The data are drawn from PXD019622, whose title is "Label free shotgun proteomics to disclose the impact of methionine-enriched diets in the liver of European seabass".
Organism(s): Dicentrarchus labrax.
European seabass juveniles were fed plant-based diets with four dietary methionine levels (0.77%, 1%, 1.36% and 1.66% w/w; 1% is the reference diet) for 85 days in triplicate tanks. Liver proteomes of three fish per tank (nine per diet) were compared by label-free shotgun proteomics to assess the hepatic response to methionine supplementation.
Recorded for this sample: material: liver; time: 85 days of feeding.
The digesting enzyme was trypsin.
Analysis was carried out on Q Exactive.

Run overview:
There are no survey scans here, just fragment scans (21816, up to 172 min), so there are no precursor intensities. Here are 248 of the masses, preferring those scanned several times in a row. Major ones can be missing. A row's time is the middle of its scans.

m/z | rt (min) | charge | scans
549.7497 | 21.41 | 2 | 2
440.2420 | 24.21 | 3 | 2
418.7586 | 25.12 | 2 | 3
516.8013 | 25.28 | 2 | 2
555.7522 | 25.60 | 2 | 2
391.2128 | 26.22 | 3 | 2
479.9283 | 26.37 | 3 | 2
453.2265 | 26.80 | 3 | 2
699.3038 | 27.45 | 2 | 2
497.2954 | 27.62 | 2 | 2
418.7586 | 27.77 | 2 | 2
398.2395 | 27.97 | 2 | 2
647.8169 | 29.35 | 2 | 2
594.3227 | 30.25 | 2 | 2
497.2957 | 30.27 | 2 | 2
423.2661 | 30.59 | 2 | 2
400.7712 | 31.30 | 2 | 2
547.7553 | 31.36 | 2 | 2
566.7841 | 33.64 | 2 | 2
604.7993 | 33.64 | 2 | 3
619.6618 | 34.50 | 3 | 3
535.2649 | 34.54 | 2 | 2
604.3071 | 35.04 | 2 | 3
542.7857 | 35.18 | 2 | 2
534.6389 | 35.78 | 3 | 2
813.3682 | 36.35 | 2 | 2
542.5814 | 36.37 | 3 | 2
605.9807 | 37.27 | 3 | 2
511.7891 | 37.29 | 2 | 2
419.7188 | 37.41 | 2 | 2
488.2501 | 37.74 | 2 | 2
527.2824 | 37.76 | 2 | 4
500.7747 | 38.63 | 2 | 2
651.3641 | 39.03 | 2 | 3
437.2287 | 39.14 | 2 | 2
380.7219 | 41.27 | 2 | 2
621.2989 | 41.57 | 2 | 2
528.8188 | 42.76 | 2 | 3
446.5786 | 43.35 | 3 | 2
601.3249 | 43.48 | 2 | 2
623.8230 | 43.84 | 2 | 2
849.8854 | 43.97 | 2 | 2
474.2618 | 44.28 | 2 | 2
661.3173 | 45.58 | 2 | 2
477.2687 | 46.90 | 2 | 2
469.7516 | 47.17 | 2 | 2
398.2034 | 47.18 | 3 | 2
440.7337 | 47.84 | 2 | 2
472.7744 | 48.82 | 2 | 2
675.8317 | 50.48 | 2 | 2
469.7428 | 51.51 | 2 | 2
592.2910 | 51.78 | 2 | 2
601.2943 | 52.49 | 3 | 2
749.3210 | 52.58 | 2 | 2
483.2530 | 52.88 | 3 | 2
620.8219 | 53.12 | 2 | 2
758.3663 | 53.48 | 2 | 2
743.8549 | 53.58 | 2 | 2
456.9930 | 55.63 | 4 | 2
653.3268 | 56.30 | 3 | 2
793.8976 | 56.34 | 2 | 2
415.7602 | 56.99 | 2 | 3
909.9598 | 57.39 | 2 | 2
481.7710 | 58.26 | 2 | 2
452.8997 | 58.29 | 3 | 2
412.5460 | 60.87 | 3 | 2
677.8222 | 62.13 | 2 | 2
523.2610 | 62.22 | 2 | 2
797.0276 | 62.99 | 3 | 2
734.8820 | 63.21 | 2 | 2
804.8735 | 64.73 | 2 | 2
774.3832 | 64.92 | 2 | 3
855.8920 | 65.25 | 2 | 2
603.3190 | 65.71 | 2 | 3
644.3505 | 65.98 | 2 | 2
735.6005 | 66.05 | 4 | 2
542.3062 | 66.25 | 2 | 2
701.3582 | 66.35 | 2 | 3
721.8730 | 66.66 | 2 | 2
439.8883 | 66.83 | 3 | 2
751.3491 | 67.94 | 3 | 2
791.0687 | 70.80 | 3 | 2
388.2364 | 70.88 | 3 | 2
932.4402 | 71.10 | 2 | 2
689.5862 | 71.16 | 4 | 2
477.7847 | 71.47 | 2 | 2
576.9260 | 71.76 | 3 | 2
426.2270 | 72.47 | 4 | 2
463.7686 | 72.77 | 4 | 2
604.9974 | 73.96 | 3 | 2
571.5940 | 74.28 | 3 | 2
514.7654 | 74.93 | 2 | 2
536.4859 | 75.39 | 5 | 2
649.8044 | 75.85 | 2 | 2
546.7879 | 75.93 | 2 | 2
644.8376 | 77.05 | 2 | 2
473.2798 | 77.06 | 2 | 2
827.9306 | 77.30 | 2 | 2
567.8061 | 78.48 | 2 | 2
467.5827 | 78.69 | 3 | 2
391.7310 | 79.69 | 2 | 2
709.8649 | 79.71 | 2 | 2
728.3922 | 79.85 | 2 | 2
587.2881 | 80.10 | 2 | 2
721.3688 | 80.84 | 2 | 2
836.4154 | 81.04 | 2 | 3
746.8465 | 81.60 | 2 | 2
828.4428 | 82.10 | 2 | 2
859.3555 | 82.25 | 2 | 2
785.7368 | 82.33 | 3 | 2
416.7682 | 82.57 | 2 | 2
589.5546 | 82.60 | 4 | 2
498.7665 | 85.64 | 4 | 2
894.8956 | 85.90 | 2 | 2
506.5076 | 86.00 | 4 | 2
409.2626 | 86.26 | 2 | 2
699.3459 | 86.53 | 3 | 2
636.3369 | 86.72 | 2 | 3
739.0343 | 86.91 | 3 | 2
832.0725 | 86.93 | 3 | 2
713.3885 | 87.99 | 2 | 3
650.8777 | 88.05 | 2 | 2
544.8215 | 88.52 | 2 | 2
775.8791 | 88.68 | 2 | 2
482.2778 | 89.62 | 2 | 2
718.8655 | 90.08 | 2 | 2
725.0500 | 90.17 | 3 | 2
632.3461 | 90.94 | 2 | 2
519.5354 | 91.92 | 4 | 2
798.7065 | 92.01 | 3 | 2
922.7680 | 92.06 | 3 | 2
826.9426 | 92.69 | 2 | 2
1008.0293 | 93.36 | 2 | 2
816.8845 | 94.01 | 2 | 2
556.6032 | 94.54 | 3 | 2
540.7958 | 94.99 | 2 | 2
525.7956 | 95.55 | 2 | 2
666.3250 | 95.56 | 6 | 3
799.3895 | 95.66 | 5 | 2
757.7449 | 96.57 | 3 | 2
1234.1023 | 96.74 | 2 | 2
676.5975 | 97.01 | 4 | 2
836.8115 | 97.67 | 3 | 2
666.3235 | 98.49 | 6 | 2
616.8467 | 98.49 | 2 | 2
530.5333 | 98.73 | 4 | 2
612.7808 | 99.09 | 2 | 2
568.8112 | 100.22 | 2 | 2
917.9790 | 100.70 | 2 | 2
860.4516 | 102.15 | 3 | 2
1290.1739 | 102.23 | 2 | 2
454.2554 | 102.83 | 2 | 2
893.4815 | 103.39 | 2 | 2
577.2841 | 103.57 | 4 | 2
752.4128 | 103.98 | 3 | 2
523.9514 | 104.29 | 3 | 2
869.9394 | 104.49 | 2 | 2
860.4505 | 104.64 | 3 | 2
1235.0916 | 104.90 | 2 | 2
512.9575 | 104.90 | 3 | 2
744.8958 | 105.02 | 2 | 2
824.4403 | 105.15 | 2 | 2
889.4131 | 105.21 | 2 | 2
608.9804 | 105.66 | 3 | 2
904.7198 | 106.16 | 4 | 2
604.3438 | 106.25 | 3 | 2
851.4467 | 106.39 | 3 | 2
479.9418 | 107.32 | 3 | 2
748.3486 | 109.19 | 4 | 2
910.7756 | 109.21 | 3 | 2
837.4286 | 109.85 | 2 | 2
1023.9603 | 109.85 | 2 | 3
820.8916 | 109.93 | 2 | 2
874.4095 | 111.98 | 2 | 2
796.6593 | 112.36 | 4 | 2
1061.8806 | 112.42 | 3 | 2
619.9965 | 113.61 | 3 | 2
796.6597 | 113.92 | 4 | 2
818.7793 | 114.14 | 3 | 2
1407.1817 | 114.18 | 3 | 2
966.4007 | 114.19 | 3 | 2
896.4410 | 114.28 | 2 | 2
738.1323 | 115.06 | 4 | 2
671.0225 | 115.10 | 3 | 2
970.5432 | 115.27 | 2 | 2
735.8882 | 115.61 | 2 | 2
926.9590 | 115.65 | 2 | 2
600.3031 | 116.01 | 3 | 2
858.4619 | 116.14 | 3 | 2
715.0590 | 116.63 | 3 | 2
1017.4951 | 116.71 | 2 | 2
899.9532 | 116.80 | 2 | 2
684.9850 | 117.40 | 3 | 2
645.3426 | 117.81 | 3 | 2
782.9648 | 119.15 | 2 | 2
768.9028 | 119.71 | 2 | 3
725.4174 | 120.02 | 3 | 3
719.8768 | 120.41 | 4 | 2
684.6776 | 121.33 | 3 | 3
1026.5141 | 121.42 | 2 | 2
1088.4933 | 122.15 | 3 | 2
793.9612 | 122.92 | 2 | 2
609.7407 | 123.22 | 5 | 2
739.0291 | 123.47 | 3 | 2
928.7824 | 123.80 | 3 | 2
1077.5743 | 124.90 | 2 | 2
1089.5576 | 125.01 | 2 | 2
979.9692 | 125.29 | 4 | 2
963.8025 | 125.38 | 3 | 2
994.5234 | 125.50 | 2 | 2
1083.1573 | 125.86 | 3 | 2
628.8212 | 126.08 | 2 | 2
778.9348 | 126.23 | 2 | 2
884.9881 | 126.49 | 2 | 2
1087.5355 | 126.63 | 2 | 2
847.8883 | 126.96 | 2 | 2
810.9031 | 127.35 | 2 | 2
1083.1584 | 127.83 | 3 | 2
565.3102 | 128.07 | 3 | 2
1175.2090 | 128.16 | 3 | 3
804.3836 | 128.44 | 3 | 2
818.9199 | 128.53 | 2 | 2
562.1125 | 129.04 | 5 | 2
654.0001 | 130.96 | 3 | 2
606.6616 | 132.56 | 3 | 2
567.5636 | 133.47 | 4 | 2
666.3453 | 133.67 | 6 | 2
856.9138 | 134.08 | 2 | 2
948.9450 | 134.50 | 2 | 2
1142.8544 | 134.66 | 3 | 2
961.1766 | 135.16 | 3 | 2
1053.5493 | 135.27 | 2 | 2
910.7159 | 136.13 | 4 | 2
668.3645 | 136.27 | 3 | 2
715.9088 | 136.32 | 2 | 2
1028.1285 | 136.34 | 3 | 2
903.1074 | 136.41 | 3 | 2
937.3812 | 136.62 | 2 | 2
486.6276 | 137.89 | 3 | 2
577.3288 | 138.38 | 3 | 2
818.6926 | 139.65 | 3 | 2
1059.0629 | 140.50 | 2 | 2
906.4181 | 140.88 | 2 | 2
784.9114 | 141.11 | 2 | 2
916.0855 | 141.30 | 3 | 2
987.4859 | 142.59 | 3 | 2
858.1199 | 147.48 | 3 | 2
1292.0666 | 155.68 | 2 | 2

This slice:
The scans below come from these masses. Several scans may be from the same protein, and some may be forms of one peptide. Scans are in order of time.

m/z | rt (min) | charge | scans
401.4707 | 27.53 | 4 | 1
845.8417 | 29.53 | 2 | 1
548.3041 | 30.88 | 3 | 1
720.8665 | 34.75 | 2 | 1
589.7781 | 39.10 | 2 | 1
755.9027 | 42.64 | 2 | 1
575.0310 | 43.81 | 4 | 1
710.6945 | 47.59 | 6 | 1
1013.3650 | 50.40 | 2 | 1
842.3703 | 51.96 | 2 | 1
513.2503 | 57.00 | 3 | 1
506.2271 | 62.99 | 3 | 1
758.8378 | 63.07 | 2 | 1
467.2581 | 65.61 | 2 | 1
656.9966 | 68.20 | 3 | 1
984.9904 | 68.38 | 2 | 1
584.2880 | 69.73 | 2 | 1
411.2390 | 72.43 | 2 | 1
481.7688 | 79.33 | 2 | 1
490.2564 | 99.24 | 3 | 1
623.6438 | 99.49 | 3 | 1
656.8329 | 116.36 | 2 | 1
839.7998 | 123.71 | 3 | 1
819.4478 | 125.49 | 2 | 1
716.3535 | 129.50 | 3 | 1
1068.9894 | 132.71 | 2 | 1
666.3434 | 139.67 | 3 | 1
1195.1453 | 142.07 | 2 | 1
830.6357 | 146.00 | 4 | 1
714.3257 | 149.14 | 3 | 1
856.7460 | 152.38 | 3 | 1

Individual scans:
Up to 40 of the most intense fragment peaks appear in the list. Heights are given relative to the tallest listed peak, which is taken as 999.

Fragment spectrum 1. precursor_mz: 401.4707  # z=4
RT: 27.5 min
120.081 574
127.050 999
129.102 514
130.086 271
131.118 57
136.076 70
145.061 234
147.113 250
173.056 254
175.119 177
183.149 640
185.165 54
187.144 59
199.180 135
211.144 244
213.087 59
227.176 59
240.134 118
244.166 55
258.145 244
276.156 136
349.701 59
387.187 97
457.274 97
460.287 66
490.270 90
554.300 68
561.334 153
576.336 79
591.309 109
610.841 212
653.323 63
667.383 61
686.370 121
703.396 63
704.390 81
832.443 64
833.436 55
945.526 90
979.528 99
Sequences that fit:
1. GDPIIQHRPALEEK [high]
From: Signal transducer and activator of transcription (stat3, A0A8C4HUY8)
Assigned peaks:
129.102 → y1-H2O
130.086 → y1-NH3
145.061 → a2
147.113 → y1
173.056 → b2
258.145 → y2-H2O
276.156 → y2
387.187 → y3-H2O
490.270 → y8^2
554.300 → y9^2
610.841 → y10^2
667.383 → y11^2
686.370 → y6
979.528 → y8

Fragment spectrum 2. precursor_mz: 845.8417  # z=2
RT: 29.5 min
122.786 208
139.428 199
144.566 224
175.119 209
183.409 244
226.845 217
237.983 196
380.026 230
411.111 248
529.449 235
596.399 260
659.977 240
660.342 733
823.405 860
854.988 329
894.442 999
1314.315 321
Sequences that fit:
1. EDC[Carbamidomethyl]DNYAYQTQQR [fairly high]
From: Acetyl-CoA acyltransferase 2 (acaa2, A0A8C4E4R1)
Assigned peaks:
175.119 → y1
660.342 → y5
823.405 → y6
894.442 → y7

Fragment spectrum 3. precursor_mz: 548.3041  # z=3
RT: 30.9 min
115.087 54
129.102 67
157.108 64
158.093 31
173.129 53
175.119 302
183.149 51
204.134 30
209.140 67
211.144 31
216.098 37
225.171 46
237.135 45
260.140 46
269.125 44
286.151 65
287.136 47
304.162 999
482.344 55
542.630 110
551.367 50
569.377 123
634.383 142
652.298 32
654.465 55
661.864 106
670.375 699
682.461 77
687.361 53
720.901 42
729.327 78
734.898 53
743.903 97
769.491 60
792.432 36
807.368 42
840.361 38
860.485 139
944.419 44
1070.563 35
Sequences that fit:
1. RLLVSLSQGNRDER [high]
From: Annexin (ANXA11B, E6ZHH6)
Assigned peaks:
157.108 → y1-H2O
158.093 → y1-NH3
175.119 → y1
216.098 → int(SQ)
286.151 → y2-H2O
287.136 → y2-NH3
304.162 → y2
482.344 → b4
542.630 → prec-NH3^3
551.367 → b5-H2O
569.377 → b5
654.465 → a6
661.864 → b12-NH3^2
670.375 → b12^2
682.461 → b6
687.361 → y12^2
729.327 → y6-NH3
734.898 → b13^2
743.903 → y13^2
769.491 → b7
944.419 → y8-NH3

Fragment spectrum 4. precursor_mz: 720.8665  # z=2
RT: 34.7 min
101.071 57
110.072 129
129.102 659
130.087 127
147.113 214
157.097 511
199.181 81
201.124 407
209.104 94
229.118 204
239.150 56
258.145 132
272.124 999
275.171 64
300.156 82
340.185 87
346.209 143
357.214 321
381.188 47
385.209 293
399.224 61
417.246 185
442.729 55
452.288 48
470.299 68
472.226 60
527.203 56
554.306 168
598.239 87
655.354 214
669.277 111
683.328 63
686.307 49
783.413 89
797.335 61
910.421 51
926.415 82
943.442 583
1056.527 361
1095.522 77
Sequences that fit:
1. GVDILC[Carbamidomethyl]QTHAAQK [high]
From: Bcl-2-like protein 15 (A0A8C4HGK2)
Assigned peaks:
101.071 → Imm-Q
110.072 → Imm-H
129.102 → a2
130.087 → y1-NH3
147.113 → y1
157.097 → b2
201.124 → int(DI-CO)
209.104 → int(HA)
229.118 → int(DI)
258.145 → y2-NH3
272.124 → b3
275.171 → y2
346.209 → y3
357.214 → a4
381.188 → int(THAA)
385.209 → b4
417.246 → y4
472.226 → y8^2
527.203 → int(C[Carbamidomethyl]QTH)
554.306 → y5
655.354 → y6
783.413 → y7
926.415 → y8-NH3
943.442 → y8
1056.527 → y9
1095.522 → b10

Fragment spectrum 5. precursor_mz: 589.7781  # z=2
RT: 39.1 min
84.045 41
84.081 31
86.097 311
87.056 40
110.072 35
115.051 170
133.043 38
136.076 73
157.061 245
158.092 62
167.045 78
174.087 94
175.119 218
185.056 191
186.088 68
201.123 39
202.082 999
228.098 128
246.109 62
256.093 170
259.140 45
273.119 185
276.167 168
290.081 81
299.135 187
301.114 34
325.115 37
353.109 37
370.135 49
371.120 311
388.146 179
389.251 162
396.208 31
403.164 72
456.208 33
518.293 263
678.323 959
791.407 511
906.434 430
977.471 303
Sequences that fit:
1. SNADIC[Carbamidomethyl]EITR [high]
From: Annexin (ANXA11B, E6ZHH6)
Assigned peaks:
84.045 → Imm-E-H2O
86.097 → Imm-L/I
87.056 → Imm-N
133.043 → Imm-C(cam)
158.092 → y1-NH3
174.087 → a2
175.119 → y1
185.056 → b2-NH3
186.088 → int(NA)
202.082 → b2
256.093 → b3-NH3
259.140 → y2-NH3
273.119 → b3
276.167 → y2
290.081 → int(C[Carbamidomethyl]E)
301.114 → int(NAD)
370.135 → b4-H2O
371.120 → b4-NH3
388.146 → b4
389.251 → y3
396.208 → y6^2
403.164 → int(IC[Carbamidomethyl]E)
518.293 → y4
678.323 → y5
791.407 → y6
906.434 → y7
977.471 → y8

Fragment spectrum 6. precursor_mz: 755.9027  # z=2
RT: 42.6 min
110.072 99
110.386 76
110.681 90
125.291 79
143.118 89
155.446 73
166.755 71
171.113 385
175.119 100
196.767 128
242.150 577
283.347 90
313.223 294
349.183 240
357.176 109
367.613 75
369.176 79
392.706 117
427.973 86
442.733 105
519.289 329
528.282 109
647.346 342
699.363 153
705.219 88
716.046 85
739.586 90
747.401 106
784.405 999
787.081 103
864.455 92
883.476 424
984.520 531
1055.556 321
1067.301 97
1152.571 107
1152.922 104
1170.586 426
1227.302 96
Sequences that fit:
1. LGAVDATVHQAVSSR [high]
From: Protein disulfide-isomerase A6 (pdia6, A0A8P4GEN7)
Assigned peaks:
110.072 → Imm-H
143.118 → a2
171.113 → b2
175.119 → y1
242.150 → b3
349.183 → y3
357.176 → int(AVDA)
392.706 → y7^2
519.289 → y5
528.282 → y10^2
647.346 → y6
699.363 → y14^2
784.405 → y7
864.455 → b9
883.476 → y8
984.520 → y9
1055.556 → y10
1152.571 → y11-H2O
1170.586 → y11

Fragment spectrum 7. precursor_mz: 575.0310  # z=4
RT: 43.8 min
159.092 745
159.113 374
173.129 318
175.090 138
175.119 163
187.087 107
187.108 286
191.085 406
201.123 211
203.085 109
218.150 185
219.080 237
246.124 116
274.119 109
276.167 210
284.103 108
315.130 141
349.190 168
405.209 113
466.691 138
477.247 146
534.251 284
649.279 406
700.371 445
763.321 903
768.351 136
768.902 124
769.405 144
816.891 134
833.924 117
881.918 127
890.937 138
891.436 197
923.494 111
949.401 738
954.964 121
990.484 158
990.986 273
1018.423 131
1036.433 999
Sequences that fit:
1. VSMAQDEHPRPQTTLEQMAK [fairly high]
From: Acetyl-CoA acyltransferase 2 (acaa2, A0A8C4E4R1)
Assigned peaks:
159.113 → a2
187.108 → b2
201.123 → y2-NH3
218.150 → y2
315.130 → int(AQD)
349.190 → y3
477.247 → y4
700.371 → y12^2
768.902 → y13^2
769.405 → y13^2 13C
890.937 → y15^2
891.436 → y15^2 13C
954.964 → y16^2
990.484 → y17^2
990.986 → y17^2 13C

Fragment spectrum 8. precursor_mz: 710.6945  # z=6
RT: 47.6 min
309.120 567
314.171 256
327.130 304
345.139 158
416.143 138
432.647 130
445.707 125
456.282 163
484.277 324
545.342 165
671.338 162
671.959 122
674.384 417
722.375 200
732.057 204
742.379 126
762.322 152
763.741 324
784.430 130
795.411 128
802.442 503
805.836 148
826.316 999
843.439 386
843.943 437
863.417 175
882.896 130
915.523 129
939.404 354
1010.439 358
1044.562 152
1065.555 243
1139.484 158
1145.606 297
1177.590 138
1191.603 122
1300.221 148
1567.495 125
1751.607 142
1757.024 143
Sequences that fit:
1. ESQGSDSSKPPLSPTESQKPPPSPKPTGPSTTEIQEEIRK [low]
From: Coiled-coil-helix-coiled-coil-helix domain containing 6b (A0A8C4DQD6), if the peptide is right
Assigned peaks:
327.130 → b3-H2O
345.139 → b3
545.342 → y4
671.338 → int(PTESQK)
674.384 → y5
763.741 → y21^3
784.430 → y6-H2O
802.442 → y6
843.439 → y15^2
843.943 → y15^2 13C
915.523 → y7
1044.562 → y8
1145.606 → y9

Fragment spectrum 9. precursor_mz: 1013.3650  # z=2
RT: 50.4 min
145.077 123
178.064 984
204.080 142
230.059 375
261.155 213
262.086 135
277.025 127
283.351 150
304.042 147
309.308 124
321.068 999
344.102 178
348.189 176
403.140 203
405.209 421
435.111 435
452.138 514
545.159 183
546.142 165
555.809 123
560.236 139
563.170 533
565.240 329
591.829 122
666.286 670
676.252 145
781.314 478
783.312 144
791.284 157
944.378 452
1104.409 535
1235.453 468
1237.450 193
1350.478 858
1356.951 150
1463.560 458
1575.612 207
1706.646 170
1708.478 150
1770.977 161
Sequences that fit:
1. C[Carbamidomethyl]C[Carbamidomethyl]NQLDMC[Carbamidomethyl]YDTC[Carbamidomethyl]GSNK [high]
From: Group XIIB secretory phospholipase A2-like protein (PLA2G12B, A0A172EAM2)
Assigned peaks:
261.155 → y2
262.086 → int(TC[Carbamidomethyl])
321.068 → b2
348.189 → y3
403.140 → int(C[Carbamidomethyl]NQ)
405.209 → y4
435.111 → b3
545.159 → b4-H2O
546.142 → b4-NH3
563.170 → b4
565.240 → y5
666.286 → y6
676.252 → b5
781.314 → y7
791.284 → b6
944.378 → y8
1104.409 → y9
1235.453 → y10
1350.478 → y11
1463.560 → y12

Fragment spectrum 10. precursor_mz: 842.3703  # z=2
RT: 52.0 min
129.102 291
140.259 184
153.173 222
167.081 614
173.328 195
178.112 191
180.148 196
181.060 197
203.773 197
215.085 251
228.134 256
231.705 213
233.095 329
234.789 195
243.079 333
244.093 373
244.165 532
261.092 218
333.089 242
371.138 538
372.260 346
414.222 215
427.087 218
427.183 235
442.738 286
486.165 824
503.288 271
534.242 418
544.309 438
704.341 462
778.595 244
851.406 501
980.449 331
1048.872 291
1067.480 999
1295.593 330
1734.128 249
Sequences that fit:
1. EMQDLSEFC[Carbamidomethyl]GDKPK [high]
From: PAT complex subunit CCDC47 (ccdc47, A0A8C4EVU1)
Assigned peaks:
129.102 → y1-H2O
233.095 → a2
243.079 → b2-H2O
244.093 → int(QD)
244.165 → y2
261.092 → b2
371.138 → b3-H2O
372.260 → y3
486.165 → b4-H2O
534.242 → y9^2
544.309 → y5
704.341 → y6
851.406 → y7
980.449 → y8
1067.480 → y9
1295.593 → y11

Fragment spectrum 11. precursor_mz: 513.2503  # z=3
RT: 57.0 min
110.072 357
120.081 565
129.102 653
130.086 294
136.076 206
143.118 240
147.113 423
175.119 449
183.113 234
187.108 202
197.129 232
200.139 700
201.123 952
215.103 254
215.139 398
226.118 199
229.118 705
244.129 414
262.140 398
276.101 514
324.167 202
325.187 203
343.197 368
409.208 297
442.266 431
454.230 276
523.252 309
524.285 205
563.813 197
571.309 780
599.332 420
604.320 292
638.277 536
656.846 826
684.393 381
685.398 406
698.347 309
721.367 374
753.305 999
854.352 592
Sequences that fit:
1. KDVVELTDDNFDK [high]
From: Protein disulfide-isomerase A6 (pdia6, A0A8P4GEN7)
Assigned peaks:
120.081 → Imm-F
129.102 → y1-H2O
130.086 → y1-NH3
147.113 → y1
187.108 → int(DV-CO)
197.129 → int(LT-H2O)
201.123 → int(VE-CO)
215.103 → int(DV)
215.139 → int(LT)
226.118 → b2-H2O
229.118 → int(VE)
244.129 → b2
262.140 → y2
325.187 → b3-H2O
343.197 → b3
409.208 → y3
442.266 → b4
523.252 → y4
571.309 → b5
638.277 → y5
684.393 → b6
753.305 → y6
854.352 → y7

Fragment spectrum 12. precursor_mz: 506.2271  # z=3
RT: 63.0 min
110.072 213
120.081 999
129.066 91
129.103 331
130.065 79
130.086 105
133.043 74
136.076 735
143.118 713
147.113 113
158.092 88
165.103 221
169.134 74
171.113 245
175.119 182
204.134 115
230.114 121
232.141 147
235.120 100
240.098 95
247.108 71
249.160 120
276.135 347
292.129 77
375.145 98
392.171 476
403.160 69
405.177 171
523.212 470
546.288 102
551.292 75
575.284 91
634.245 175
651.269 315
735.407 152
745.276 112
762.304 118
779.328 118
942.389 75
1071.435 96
Sequences that fit:
1. AVFQEYQQMC[Carbamidomethyl]GR [high]
From: Annexin (ANXA11B, E6ZHH6)
Assigned peaks:
120.081 → Imm-F
133.043 → Imm-C(cam)
136.076 → Imm-Y
143.118 → a2
158.092 → y1-NH3
171.113 → b2
175.119 → y1
232.141 → y2
276.135 → int(FQ)
292.129 → int(YQ)
375.145 → y3-NH3
392.171 → y3
405.177 → int(FQE)
523.212 → y4
575.284 → b5
634.245 → y5-NH3
651.269 → y5
762.304 → y6-NH3
779.328 → y6
942.389 → y7
1071.435 → y8

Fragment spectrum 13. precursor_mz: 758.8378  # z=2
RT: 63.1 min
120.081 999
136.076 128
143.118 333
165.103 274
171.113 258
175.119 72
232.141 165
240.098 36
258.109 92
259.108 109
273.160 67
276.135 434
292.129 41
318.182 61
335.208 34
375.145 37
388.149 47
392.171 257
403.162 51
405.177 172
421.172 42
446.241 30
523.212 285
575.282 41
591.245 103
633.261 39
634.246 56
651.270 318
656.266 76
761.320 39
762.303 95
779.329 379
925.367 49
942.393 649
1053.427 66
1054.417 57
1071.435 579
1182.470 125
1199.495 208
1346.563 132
Same neutral mass as scan 12, at another charge and at about the same time. Shared peaks include that scan's y1, y2, y3, y4, y5, y6, y7 and y8.
Sequences that fit:
1. AVFQEYQQMC[Carbamidomethyl]GR [high]
From: Annexin (ANXA11B, E6ZHH6)
Assigned peaks:
120.081 → Imm-F
136.076 → Imm-Y
143.118 → a2
171.113 → b2
175.119 → y1
232.141 → y2
240.098 → int(QE-H2O)
258.109 → int(QE)
276.135 → int(FQ)
292.129 → int(YQ)
318.182 → b3
375.145 → y3-NH3
392.171 → y3
403.162 → int(QEY-H2O)
405.177 → int(FQE)
421.172 → int(QEY)
446.241 → b4
523.212 → y4
575.282 → b5
591.245 → y9-H2O^2
634.246 → y5-NH3
651.270 → y5
762.303 → y6-NH3
779.329 → y6
925.367 → y7-NH3
942.393 → y7
1053.427 → y8-H2O
1054.417 → y8-NH3
1071.435 → y8
1182.470 → y9-NH3
1199.495 → y9
1346.563 → y10

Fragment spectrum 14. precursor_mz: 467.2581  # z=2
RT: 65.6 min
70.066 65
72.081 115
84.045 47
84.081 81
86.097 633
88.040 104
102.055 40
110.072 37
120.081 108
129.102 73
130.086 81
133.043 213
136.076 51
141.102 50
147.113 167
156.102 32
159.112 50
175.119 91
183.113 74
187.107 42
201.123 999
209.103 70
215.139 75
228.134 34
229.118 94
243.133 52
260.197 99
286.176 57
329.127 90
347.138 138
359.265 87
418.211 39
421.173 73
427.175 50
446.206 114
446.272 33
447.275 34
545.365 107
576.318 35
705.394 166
Sequences that fit:
1. DLC[Carbamidomethyl]SVVIK [high]
From: Acetyl-CoA acetyltransferase 2 (A0A8C4HHW6)
Assigned peaks:
72.081 → Imm-V
84.081 → Imm-K-NH3
86.097 → Imm-L/I
88.040 → a1
129.102 → y1-H2O
130.086 → y1-NH3
133.043 → Imm-C(cam)
147.113 → y1
159.112 → int(SV-CO)
187.107 → int(SV)
201.123 → a2
229.118 → b2
260.197 → y2
286.176 → int(SVV)
329.127 → int(C[Carbamidomethyl]SV-H2O)
347.138 → int(C[Carbamidomethyl]SV)
359.265 → y3
446.206 → int(C[Carbamidomethyl]SVV)
545.365 → y5
705.394 → y6

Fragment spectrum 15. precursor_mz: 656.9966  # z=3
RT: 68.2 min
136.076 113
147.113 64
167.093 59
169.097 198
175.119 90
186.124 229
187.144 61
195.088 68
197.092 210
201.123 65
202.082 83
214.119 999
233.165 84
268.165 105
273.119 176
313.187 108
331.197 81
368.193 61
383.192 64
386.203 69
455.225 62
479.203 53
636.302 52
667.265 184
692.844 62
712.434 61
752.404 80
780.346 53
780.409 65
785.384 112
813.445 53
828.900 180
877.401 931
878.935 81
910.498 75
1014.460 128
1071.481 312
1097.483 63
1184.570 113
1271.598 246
Sequences that fit:
1. VNVSGGAISLGHPIGMSGC[Carbamidomethyl]R [high]
From: Acetyl-CoA acetyltransferase 2 (A0A8C4HHW6)
Assigned peaks:
167.093 → int(GH-CO)
175.119 → y1
186.124 → a2
195.088 → int(GH)
197.092 → b2-NH3
201.123 → int(IS)
202.082 → int(SGG)
214.119 → b2
268.165 → int(PIG)
273.119 → int(SGGA)
313.187 → b3
383.192 → b4-NH3
479.203 → y4
636.302 → y12^2
667.265 → y6
692.844 → y13^2
780.346 → y7
780.409 → b17-H2O^2
785.384 → y16^2
828.900 → y17^2
877.401 → y8
1014.460 → y9
1071.481 → y10
1184.570 → y11
1271.598 → y12

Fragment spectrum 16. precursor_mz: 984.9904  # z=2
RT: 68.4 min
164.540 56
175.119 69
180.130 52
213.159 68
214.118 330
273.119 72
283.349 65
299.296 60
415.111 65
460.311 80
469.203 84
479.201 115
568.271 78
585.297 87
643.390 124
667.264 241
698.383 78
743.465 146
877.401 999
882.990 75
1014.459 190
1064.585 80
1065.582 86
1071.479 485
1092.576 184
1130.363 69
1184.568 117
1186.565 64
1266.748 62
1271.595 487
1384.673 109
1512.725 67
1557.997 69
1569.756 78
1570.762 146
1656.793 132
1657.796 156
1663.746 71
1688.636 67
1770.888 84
Same neutral mass as scan 15, in a different charge state and at about the same time. Recurring here: scan 15's y1, y4, y6, y8, y9, y10, y11 and y12.
Sequences that fit:
1. VNVSGGAISLGHPIGMSGC[Carbamidomethyl]R [high]
From: Acetyl-CoA acetyltransferase 2 (A0A8C4HHW6)
Assigned peaks:
175.119 → y1
214.118 → b2
273.119 → int(SGGA)
479.201 → y4
568.271 → b7-NH3
585.297 → b7
667.264 → y6
698.383 → b8
877.401 → y8
1014.459 → y9
1064.585 → a12
1065.582 → a12 13C
1071.479 → y10
1092.576 → b12
1184.568 → y11
1271.595 → y12
1384.673 → y13
1512.725 → y15
1569.756 → y16
1570.762 → y16 13C
1656.793 → y17
1657.796 → y17 13C

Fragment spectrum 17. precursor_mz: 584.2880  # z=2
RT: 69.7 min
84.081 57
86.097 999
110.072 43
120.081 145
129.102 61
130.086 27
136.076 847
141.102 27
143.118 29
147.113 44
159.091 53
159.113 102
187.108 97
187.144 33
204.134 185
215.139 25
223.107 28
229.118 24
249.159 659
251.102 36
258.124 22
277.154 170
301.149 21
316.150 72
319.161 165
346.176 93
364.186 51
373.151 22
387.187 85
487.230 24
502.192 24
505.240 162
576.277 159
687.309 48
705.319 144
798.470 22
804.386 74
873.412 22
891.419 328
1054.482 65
Sequences that fit:
1. IYSVEAWDGK [high]
From: Protein disulfide-isomerase A6 (pdia6, A0A8P4GEN7)
Assigned peaks:
84.081 → Imm-K-NH3
86.097 → Imm-L/I
129.102 → y1-H2O
130.086 → y1-NH3
136.076 → Imm-Y
147.113 → y1
159.091 → Imm-W
187.108 → y2-NH3
204.134 → y2
223.107 → int(YS-CO)
229.118 → int(VE)
249.159 → a2
251.102 → int(YS)
258.124 → int(AW)
277.154 → b2
301.149 → y3-H2O
316.150 → int(SVE)
319.161 → y3
346.176 → b3-H2O
364.186 → b3
373.151 → int(AWD)
387.187 → int(SVEA)
487.230 → y4-H2O
502.192 → int(EAWD)
505.240 → y4
576.277 → y5
687.309 → y6-H2O
705.319 → y6
804.386 → y7
873.412 → y8-H2O
891.419 → y8
1054.482 → y9

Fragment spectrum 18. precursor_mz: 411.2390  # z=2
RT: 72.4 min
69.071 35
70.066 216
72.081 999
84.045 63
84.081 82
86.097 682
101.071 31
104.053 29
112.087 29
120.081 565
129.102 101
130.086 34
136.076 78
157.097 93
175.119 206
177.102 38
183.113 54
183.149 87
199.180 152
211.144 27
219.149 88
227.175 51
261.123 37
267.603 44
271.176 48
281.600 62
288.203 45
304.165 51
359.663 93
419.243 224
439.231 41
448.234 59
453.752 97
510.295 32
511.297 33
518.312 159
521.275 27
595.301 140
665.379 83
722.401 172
Sequences that fit:
1. ILFAMAR [low]
2. IIFAMAR [low]
Leucine and isoleucine cannot be told apart here.
From: Cationic amino acid transporter 2 (slc7a2, A0A8C4HTQ5)
Assigned peaks (top candidate):
86.097 → Imm-L/I
104.053 → Imm-M
112.087 → Imm-R-NH3
120.081 → Imm-F
175.119 → y1
199.180 → a2
227.175 → b2
448.234 → y4
595.301 → y5

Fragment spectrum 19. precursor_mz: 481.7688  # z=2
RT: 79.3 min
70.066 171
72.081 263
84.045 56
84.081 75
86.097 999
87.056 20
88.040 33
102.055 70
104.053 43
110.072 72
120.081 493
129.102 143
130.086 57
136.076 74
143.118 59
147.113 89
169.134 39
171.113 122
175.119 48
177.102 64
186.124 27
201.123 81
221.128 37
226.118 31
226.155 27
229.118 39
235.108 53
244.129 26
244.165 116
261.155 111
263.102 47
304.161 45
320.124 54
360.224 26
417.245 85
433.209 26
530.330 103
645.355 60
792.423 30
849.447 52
Sequences that fit:
1. LGFDLGVNK [high]
From: N-acetylneuraminate lyase (npl, A0A8C4FB75)
Assigned peaks:
72.081 → Imm-V
84.081 → Imm-K-NH3
86.097 → Imm-L/I
87.056 → Imm-N
88.040 → Imm-D
120.081 → Imm-F
129.102 → y1-H2O
130.086 → y1-NH3
143.118 → a2
147.113 → y1
171.113 → b2
201.123 → int(DL-CO)
229.118 → int(DL)
235.108 → int(FD-CO)
244.129 → y2-NH3
261.155 → y2
263.102 → int(FD)
320.124 → int(GFD)
360.224 → y3
417.245 → y4
433.209 → b4
530.330 → y5
645.355 → y6
792.423 → y7
849.447 → y8

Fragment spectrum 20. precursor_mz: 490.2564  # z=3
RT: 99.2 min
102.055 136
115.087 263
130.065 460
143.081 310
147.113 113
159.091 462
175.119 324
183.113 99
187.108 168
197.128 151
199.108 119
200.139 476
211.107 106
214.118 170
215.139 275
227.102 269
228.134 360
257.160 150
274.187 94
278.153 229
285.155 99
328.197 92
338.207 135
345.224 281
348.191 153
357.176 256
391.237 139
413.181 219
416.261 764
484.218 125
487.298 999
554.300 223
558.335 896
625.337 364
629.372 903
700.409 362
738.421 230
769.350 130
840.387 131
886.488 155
Sequences that fit:
1. NLEPEWAAAAAAVR [high]
From: Protein disulfide-isomerase A6 (pdia6, A0A8P4GEN7)
Assigned peaks:
102.055 → Imm-E
115.087 → int(AA-CO)
143.081 → int(AA)
159.091 → Imm-W
175.119 → y1
199.108 → int(EP-CO)
200.139 → a2
211.107 → b2-NH3
214.118 → int(AAA)
227.102 → int(EP)
228.134 → b2
257.160 → y2-NH3
274.187 → y2
285.155 → int(AAAA)
328.197 → y3-NH3
345.224 → y3
357.176 → b3
413.181 → int(PEW)
416.261 → y4
484.218 → int(PEWA)
487.298 → y5
558.335 → y6
629.372 → y7
700.409 → y8
769.350 → b6
840.387 → b7
886.488 → y9
Probable co-eluting peptide: ELLAYIMK, charge 2, m/z 490.78; its peaks: y1 147.113, y2 278.153, y3 391.237, y4 554.300, y5 625.337, y6 738.421

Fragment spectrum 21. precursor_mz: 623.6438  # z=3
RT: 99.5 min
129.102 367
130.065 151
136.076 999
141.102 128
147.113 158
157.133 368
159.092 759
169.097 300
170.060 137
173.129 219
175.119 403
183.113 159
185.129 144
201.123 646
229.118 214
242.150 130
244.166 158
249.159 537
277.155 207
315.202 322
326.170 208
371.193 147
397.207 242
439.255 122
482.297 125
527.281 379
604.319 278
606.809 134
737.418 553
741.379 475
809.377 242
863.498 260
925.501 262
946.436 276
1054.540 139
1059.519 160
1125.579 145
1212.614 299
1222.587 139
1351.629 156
Sequences that fit:
1. YLIQEYLHNYEVER [high]
From: Anoctamin (ano5b, A0A8C4HVZ7)
Assigned peaks:
136.076 → Imm-Y
175.119 → y1
249.159 → a2
277.155 → b2
371.193 → int(IQE)
809.377 → y6
946.436 → y7
1059.519 → y8
1222.587 → y9
1351.629 → y10

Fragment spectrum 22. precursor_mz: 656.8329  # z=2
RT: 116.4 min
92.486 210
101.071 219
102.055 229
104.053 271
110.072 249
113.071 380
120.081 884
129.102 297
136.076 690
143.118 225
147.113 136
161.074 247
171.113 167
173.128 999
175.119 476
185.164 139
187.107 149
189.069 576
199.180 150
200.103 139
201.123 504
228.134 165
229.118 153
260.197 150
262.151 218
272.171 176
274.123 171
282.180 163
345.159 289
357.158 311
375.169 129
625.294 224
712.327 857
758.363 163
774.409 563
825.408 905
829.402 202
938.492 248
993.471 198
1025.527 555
Sequences that fit:
1. GMVSILSSFESR [high]
From: Exocyst complex component 7 (exoc7, A0A8C4EU27)
Assigned peaks:
102.055 → Imm-E
104.053 → Imm-M
120.081 → Imm-F
161.074 → a2
173.128 → int(SI-CO)
175.119 → y1
187.107 → int(VS)
189.069 → b2
201.123 → int(SI)
262.151 → y2
357.158 → b4-H2O
375.169 → b4
625.294 → y5
712.327 → y6
825.408 → y7
938.492 → y8
1025.527 → y9

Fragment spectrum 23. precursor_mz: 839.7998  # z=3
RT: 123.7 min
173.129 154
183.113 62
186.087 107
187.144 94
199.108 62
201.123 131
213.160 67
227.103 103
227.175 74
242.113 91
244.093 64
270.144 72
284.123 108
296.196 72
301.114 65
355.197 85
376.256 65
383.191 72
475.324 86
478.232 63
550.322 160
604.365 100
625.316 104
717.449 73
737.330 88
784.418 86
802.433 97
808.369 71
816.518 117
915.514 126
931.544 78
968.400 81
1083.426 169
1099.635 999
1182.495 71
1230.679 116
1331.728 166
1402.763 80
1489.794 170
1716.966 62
Sequences that fit:
1. LSSSTQVVLLSATMPADVLEVTKK [high]
From: RNA helicase (LOC127349463, A0A8C4EDY4)
Assigned peaks:
173.129 → a2
183.113 → b2-H2O
201.123 → b2
213.160 → int(VL)
227.175 → int(LL)
270.144 → b3-H2O
284.123 → int(PAD)
376.256 → y3
383.191 → int(PADV)
475.324 → y4
550.322 → y10^2
604.365 → y5
625.316 → int(PADVLE)
717.449 → y6
784.418 → b8-H2O
802.433 → b8
816.518 → y7
915.514 → b9
931.544 → y8
1099.635 → y10
1230.679 → y11
1331.728 → y12
1402.763 → y13
1489.794 → y14
Probable co-eluting peptide: NADMSDEMQQDAVDC[Carbamidomethyl]AMQAMEK, charge 3, m/z 839.99; its peaks: b2 186.087, b3 301.114, y4 478.232, y6 737.330, y7 808.369, y8 968.400, y9 1083.426, y10 1182.495

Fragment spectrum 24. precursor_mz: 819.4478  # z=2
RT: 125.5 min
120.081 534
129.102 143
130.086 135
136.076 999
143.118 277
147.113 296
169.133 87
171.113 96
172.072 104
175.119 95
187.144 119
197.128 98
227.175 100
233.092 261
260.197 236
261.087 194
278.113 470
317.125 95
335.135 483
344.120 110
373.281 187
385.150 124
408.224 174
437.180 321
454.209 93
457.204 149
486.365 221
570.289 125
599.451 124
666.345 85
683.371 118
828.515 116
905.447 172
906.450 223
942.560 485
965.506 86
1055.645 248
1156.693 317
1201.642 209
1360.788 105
Sequences that fit:
1. YNGFTINNDILLIK [high]
From: chymotrypsin (LOC127351039, A0A8C4GRJ5)
Assigned peaks:
120.081 → Imm-F
129.102 → y1-H2O
130.086 → y1-NH3
136.076 → Imm-Y
147.113 → y1
172.072 → int(NG)
227.175 → int(IL)
260.197 → y2
261.087 → b2-NH3
278.113 → b2
317.125 → b3-H2O
335.135 → b3
344.120 → int(NND)
373.281 → y3
457.204 → int(INND)
486.365 → y4
599.451 → y5
828.515 → y7
942.560 → y8
1055.645 → y9
1156.693 → y10
1360.788 → y12

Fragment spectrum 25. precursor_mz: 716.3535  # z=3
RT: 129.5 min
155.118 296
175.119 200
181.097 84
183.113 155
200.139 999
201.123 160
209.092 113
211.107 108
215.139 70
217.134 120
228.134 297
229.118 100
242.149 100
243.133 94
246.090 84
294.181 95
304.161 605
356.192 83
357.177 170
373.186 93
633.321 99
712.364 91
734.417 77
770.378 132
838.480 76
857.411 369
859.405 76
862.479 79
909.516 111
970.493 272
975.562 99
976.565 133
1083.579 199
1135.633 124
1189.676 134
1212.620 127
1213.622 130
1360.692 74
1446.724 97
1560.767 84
Sequences that fit:
1. NIEVMNSFELLSHTIDER [high]
From: COP9 signalosome complex subunit 6 (cops6, A0A8P4GGQ8)
Assigned peaks:
175.119 → y1
183.113 → int(LS-H2O)
200.139 → a2
201.123 → int(LS)
211.107 → b2-NH3
215.139 → int(TI)
228.134 → b2
229.118 → int(EV)
243.133 → int(IE)
246.090 → int(MN)
304.161 → y2
357.177 → b3
633.321 → y5
770.378 → y6
857.411 → y7
970.493 → y8
1083.579 → y9
1212.620 → y10
1213.622 → y10 13C
1446.724 → y12
1560.767 → y13

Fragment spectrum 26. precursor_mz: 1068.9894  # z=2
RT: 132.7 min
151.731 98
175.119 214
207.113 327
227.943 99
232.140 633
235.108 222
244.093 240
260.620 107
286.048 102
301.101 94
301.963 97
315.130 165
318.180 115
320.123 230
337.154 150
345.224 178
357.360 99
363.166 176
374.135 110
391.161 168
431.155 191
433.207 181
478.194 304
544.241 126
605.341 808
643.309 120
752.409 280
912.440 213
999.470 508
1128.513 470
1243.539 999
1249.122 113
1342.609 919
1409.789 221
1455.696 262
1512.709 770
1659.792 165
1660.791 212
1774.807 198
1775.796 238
Sequences that fit:
1. YAQDFGLVDESC[Carbamidomethyl]FPYIGR [high]
From: Dipeptidyl peptidase 1 (A0A8C4NQH2)
Assigned peaks:
175.119 → y1
207.113 → a2
232.140 → y2
235.108 → b2
244.093 → int(QD)
315.130 → int(AQD)
318.180 → int(FGL)
320.123 → int(DFG)
345.224 → y3
363.166 → b3
391.161 → int(QDF)
433.207 → int(DFGL)
478.194 → b4
605.341 → y5
752.409 → y6
912.440 → y7
999.470 → y8
1128.513 → y9
1243.539 → y10
1342.609 → y11
1455.696 → y12
1512.709 → y13
1659.792 → y14
1660.791 → y14 13C
1774.807 → y15
1775.796 → y15 13C

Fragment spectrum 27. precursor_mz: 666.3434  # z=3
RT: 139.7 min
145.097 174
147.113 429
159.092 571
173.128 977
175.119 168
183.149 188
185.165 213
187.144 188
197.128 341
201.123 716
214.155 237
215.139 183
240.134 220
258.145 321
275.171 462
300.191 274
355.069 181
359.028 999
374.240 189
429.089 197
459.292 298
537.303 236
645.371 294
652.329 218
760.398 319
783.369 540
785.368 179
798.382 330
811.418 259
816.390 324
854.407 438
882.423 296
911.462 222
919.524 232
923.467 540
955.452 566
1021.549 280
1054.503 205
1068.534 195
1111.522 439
Sequences that fit:
1. QIVTEMGGLLTAMDYVQK [high]
From: Signal transducer and activator of transcription (stat3, A0A8C4HUY8)
Assigned peaks:
147.113 → y1
214.155 → a2
258.145 → y2-NH3
275.171 → y2
374.240 → y3
537.303 → y4
652.329 → y5
783.369 → y6
798.382 → b8-H2O
816.390 → b8
854.407 → y7
911.462 → b9-H2O
955.452 → y8
1068.534 → y9

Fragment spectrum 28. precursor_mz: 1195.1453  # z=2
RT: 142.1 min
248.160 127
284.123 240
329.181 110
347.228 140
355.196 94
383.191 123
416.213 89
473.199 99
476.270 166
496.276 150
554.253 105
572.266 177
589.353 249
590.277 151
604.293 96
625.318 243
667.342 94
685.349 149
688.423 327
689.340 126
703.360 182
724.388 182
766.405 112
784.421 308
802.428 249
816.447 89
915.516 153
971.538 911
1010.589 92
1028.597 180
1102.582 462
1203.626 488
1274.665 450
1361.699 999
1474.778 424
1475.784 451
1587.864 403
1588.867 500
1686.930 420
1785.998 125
Relative to scan 23, this peptide measures about 128.10 Da lighter. Recurring here: that scan's b8 and b9. Moved by the same mass: that scan's y3 to 248.160 (y2 here), y4 to 347.228 (y3 here), y5 to 476.270 (y4 here), y6 to 589.353 (y5 here), y7 to 688.423 (y6 here).
Sequences that fit:
1. LSSSTQVVLLSATMPADVLEVTK [high]
From: RNA helicase (LOC127349463, A0A8C4EDY4)
Assigned peaks:
248.160 → y2
284.123 → int(PAD)
329.181 → int(TQV)
347.228 → y3
383.191 → int(PADV)
416.213 → int(STQV)
476.270 → y4
496.276 → int(PADVL)
589.353 → y5
604.293 → b6
625.318 → int(PADVLE)
685.349 → b7-H2O
688.423 → y6
703.360 → b7
784.421 → b8-H2O
802.428 → b8
915.516 → b9
971.538 → y9
1010.589 → b10-H2O
1028.597 → b10
1102.582 → y10
1203.626 → y11
1274.665 → y12
1361.699 → y13
1474.778 → y14
1475.784 → y14 13C
1587.864 → y15
1588.867 → y15 13C
1686.930 → y16
1785.998 → y17

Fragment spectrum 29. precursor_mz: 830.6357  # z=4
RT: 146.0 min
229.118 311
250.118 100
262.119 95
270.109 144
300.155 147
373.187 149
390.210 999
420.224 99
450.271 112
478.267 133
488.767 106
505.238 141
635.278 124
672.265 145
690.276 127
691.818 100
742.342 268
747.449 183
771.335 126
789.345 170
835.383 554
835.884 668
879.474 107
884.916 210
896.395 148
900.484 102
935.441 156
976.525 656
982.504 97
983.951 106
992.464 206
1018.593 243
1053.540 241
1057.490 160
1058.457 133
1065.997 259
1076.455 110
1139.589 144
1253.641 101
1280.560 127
Sequences that fit:
1. VEAC[Carbamidomethyl]ETVADTLFNTVWTLGC[Carbamidomethyl]RPYMN[Deamidated]SQR [high]
From: Group XIIB secretory phospholipase A2-like protein (PLA2G12B, A0A172EAM2)
Assigned peaks:
229.118 → b2
262.119 → int(FN)
300.155 → b3
373.187 → y3-NH3
390.210 → y3
505.238 → y4
635.278 → y10^2
672.265 → b6-H2O
690.276 → b6
691.818 → y11^2
742.342 → y12^2
771.335 → b7-H2O
789.345 → b7
835.383 → y13^2
835.884 → y13^2 13C
884.916 → y14^2
896.395 → y7
935.441 → y15^2
983.951 → y16-NH3^2
992.464 → y16^2
1057.490 → y17-NH3^2
1065.997 → y17^2
1076.455 → b10

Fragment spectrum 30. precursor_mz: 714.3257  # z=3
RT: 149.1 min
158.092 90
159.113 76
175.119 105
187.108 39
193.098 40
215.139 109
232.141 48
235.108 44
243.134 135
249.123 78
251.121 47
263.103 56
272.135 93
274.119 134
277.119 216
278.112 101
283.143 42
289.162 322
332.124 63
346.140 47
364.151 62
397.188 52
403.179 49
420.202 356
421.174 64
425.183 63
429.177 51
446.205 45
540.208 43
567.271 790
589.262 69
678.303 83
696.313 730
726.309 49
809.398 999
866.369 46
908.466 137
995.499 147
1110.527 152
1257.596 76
Sequences that fit:
1. GSFESVGGYFDSVLEFMGGR [high]
From: Group XIIB secretory phospholipase A2-like protein (PLA2G12B, A0A172EAM2)
Assigned peaks:
158.092 → y1-NH3
159.113 → int(SV-CO)
175.119 → y1
187.108 → int(SV)
215.139 → int(LE-CO)
232.141 → y2
235.108 → int(SF)
243.134 → int(LE)
249.123 → int(FE-CO)
263.103 → int(FD)
272.135 → y3-NH3
274.119 → b3-H2O
277.119 → int(FE)
278.112 → int(GGY)
289.162 → y3
346.140 → int(SFE-H2O)
364.151 → int(SFE)
403.179 → y4-NH3
420.202 → y4
421.174 → b4
425.183 → int(GGYF)
567.271 → y5
589.262 → b6-H2O
678.303 → y6-H2O
696.313 → y6
809.398 → y7
866.369 → b9-H2O
908.466 → y8
995.499 → y9
1110.527 → y10
1257.596 → y11

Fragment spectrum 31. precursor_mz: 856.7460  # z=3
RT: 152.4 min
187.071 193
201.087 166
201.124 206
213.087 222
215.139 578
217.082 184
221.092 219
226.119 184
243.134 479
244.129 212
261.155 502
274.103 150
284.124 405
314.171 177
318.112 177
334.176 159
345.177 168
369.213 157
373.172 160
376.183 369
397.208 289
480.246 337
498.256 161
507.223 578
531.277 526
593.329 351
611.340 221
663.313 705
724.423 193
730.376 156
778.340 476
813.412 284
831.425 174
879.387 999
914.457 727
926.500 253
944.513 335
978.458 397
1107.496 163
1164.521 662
Sequences that fit:
1. YGIPDALTILSEMGEVTDGVMDNK [high]
From: PAT complex subunit CCDC47 (ccdc47, A0A8C4EVU1)
Assigned peaks:
187.071 → int(DA)
201.124 → int(LS)
213.087 → int(PD)
215.139 → int(LT)
217.082 → int(SE)
221.092 → b2
244.129 → y2-NH3
261.155 → y2
274.103 → int(TDG)
284.124 → int(PDA)
318.112 → int(EMG)
334.176 → b3
373.172 → int(VTDG)
376.183 → y3
397.208 → int(IPDA)
498.256 → int(PDALT)
507.223 → y4
611.340 → int(PDALTI)
663.313 → y6
730.376 → b7
778.340 → y7
813.412 → b8-H2O
831.425 → b8
879.387 → y8
926.500 → b9-H2O
944.513 → b9
978.458 → y9
1107.496 → y10
1164.521 → y11

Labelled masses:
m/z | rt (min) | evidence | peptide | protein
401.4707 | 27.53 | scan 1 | GDPIIQHRPALEEK | stat3
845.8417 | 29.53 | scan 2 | EDC[Carbamidomethyl]DNYAYQTQQR | acaa2
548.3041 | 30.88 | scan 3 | RLLVSLSQGNRDER | ANXA11B
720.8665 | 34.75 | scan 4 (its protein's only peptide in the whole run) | GVDILC[Carbamidomethyl]QTHAAQK | Bcl-2-like protein 15 (A0A8C4HGK2) (rests on one peptide)
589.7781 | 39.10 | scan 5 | SNADIC[Carbamidomethyl]EITR | ANXA11B
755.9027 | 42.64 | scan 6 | LGAVDATVHQAVSSR | pdia6
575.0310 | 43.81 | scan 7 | VSMAQDEHPRPQTTLEQMAK | acaa2
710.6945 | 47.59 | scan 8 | ESQGSDSSKPPLSPTESQKPPPSPKPTGPSTTEIQEEIRK (uncertain) | Coiled-coil-helix-coiled-coil-helix domain containing 6b (A0A8C4DQD6), if the peptide is right
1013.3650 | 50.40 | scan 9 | C[Carbamidomethyl]C[Carbamidomethyl]NQLDMC[Carbamidomethyl]YDTC[Carbamidomethyl]GSNK | PLA2G12B
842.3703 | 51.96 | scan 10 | EMQDLSEFC[Carbamidomethyl]GDKPK | ccdc47
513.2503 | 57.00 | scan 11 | KDVVELTDDNFDK | pdia6
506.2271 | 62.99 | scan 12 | AVFQEYQQMC[Carbamidomethyl]GR | ANXA11B
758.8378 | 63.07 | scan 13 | AVFQEYQQMC[Carbamidomethyl]GR | ANXA11B
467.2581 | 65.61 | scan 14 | DLC[Carbamidomethyl]SVVIK | Acetyl-CoA acetyltransferase 2 (A0A8C4HHW6)
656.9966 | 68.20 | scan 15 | VNVSGGAISLGHPIGMSGC[Carbamidomethyl]R | Acetyl-CoA acetyltransferase 2 (A0A8C4HHW6)
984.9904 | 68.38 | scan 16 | VNVSGGAISLGHPIGMSGC[Carbamidomethyl]R | Acetyl-CoA acetyltransferase 2 (A0A8C4HHW6)
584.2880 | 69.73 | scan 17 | IYSVEAWDGK | pdia6
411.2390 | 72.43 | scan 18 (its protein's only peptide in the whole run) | ILFAMAR (I or L uncertain) | slc7a2 (rests on one peptide)
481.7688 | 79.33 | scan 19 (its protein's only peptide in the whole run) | LGFDLGVNK | npl (rests on one peptide)
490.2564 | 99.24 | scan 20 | NLEPEWAAAAAAVR | pdia6
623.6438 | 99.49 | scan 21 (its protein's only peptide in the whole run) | YLIQEYLHNYEVER | ano5b (rests on one peptide)
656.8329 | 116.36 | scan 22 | GMVSILSSFESR | exoc7
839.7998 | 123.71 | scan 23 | LSSSTQVVLLSATMPADVLEVTKK | RNA helicase (A0A8C4EDY4)
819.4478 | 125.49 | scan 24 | YNGFTINNDILLIK | chymotrypsin (A0A8C4GRJ5)
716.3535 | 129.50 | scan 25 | NIEVMNSFELLSHTIDER | cops6
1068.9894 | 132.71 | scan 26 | YAQDFGLVDESC[Carbamidomethyl]FPYIGR | Dipeptidyl peptidase 1 (A0A8C4NQH2)
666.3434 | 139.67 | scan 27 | QIVTEMGGLLTAMDYVQK | stat3
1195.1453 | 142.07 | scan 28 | LSSSTQVVLLSATMPADVLEVTK | RNA helicase (A0A8C4EDY4)
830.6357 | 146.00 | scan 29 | VEAC[Carbamidomethyl]ETVADTLFNTVWTLGC[Carbamidomethyl]RPYMN[Deamidated]SQR | PLA2G12B
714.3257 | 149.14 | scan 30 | GSFESVGGYFDSVLEFMGGR | PLA2G12B
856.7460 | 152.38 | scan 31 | YGIPDALTILSEMGEVTDGVMDNK | ccdc47

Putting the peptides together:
- Scans 1 and 27: 2 peptides of Signal transducer and activator of transcription (stat3, A0A8C4HUY8). These scans cover residues 217-234 and 296-309 of its 764 residues.
- Scans 2 and 7: 2 peptides of Acetyl-CoA acyltransferase 2 (acaa2, A0A8C4E4R1). These scans cover residues 187-199 and 225-244 of its 406 residues.
- Scans 3, 5, 12 and 13: 3 peptides of Annexin (ANXA11B, E6ZHH6). These scans cover residues 302-311, 335-348 and 392-403 of its 504 residues.
- Scans 6, 11, 17 and 20: 4 peptides of Protein disulfide-isomerase A6 (pdia6, A0A8P4GEN7). These scans cover residues 169-181, 204-217, 226-240 and 415-424 of its 450 residues.
- Scans 9, 29 and 30: 3 peptides of Group XIIB secretory phospholipase A2-like protein (PLA2G12B, A0A172EAM2). These scans cover residues 59-78, 129-144 and 172-199 of its 212 residues.
- Scans 10 and 31: 2 peptides of PAT complex subunit CCDC47 (ccdc47, A0A8C4EVU1). These scans cover residues 304-317 and 322-345 of its 512 residues.
- Scans 14, 15 and 16: 2 peptides of Acetyl-CoA acetyltransferase 2 (A0A8C4HHW6). These scans cover residues 32-39 and 342-361 of its 397 residues.
- Scans 23 and 28: 2 peptides of RNA helicase (LOC127349463, A0A8C4EDY4). These scans cover residues 248-271 of its 451 residues.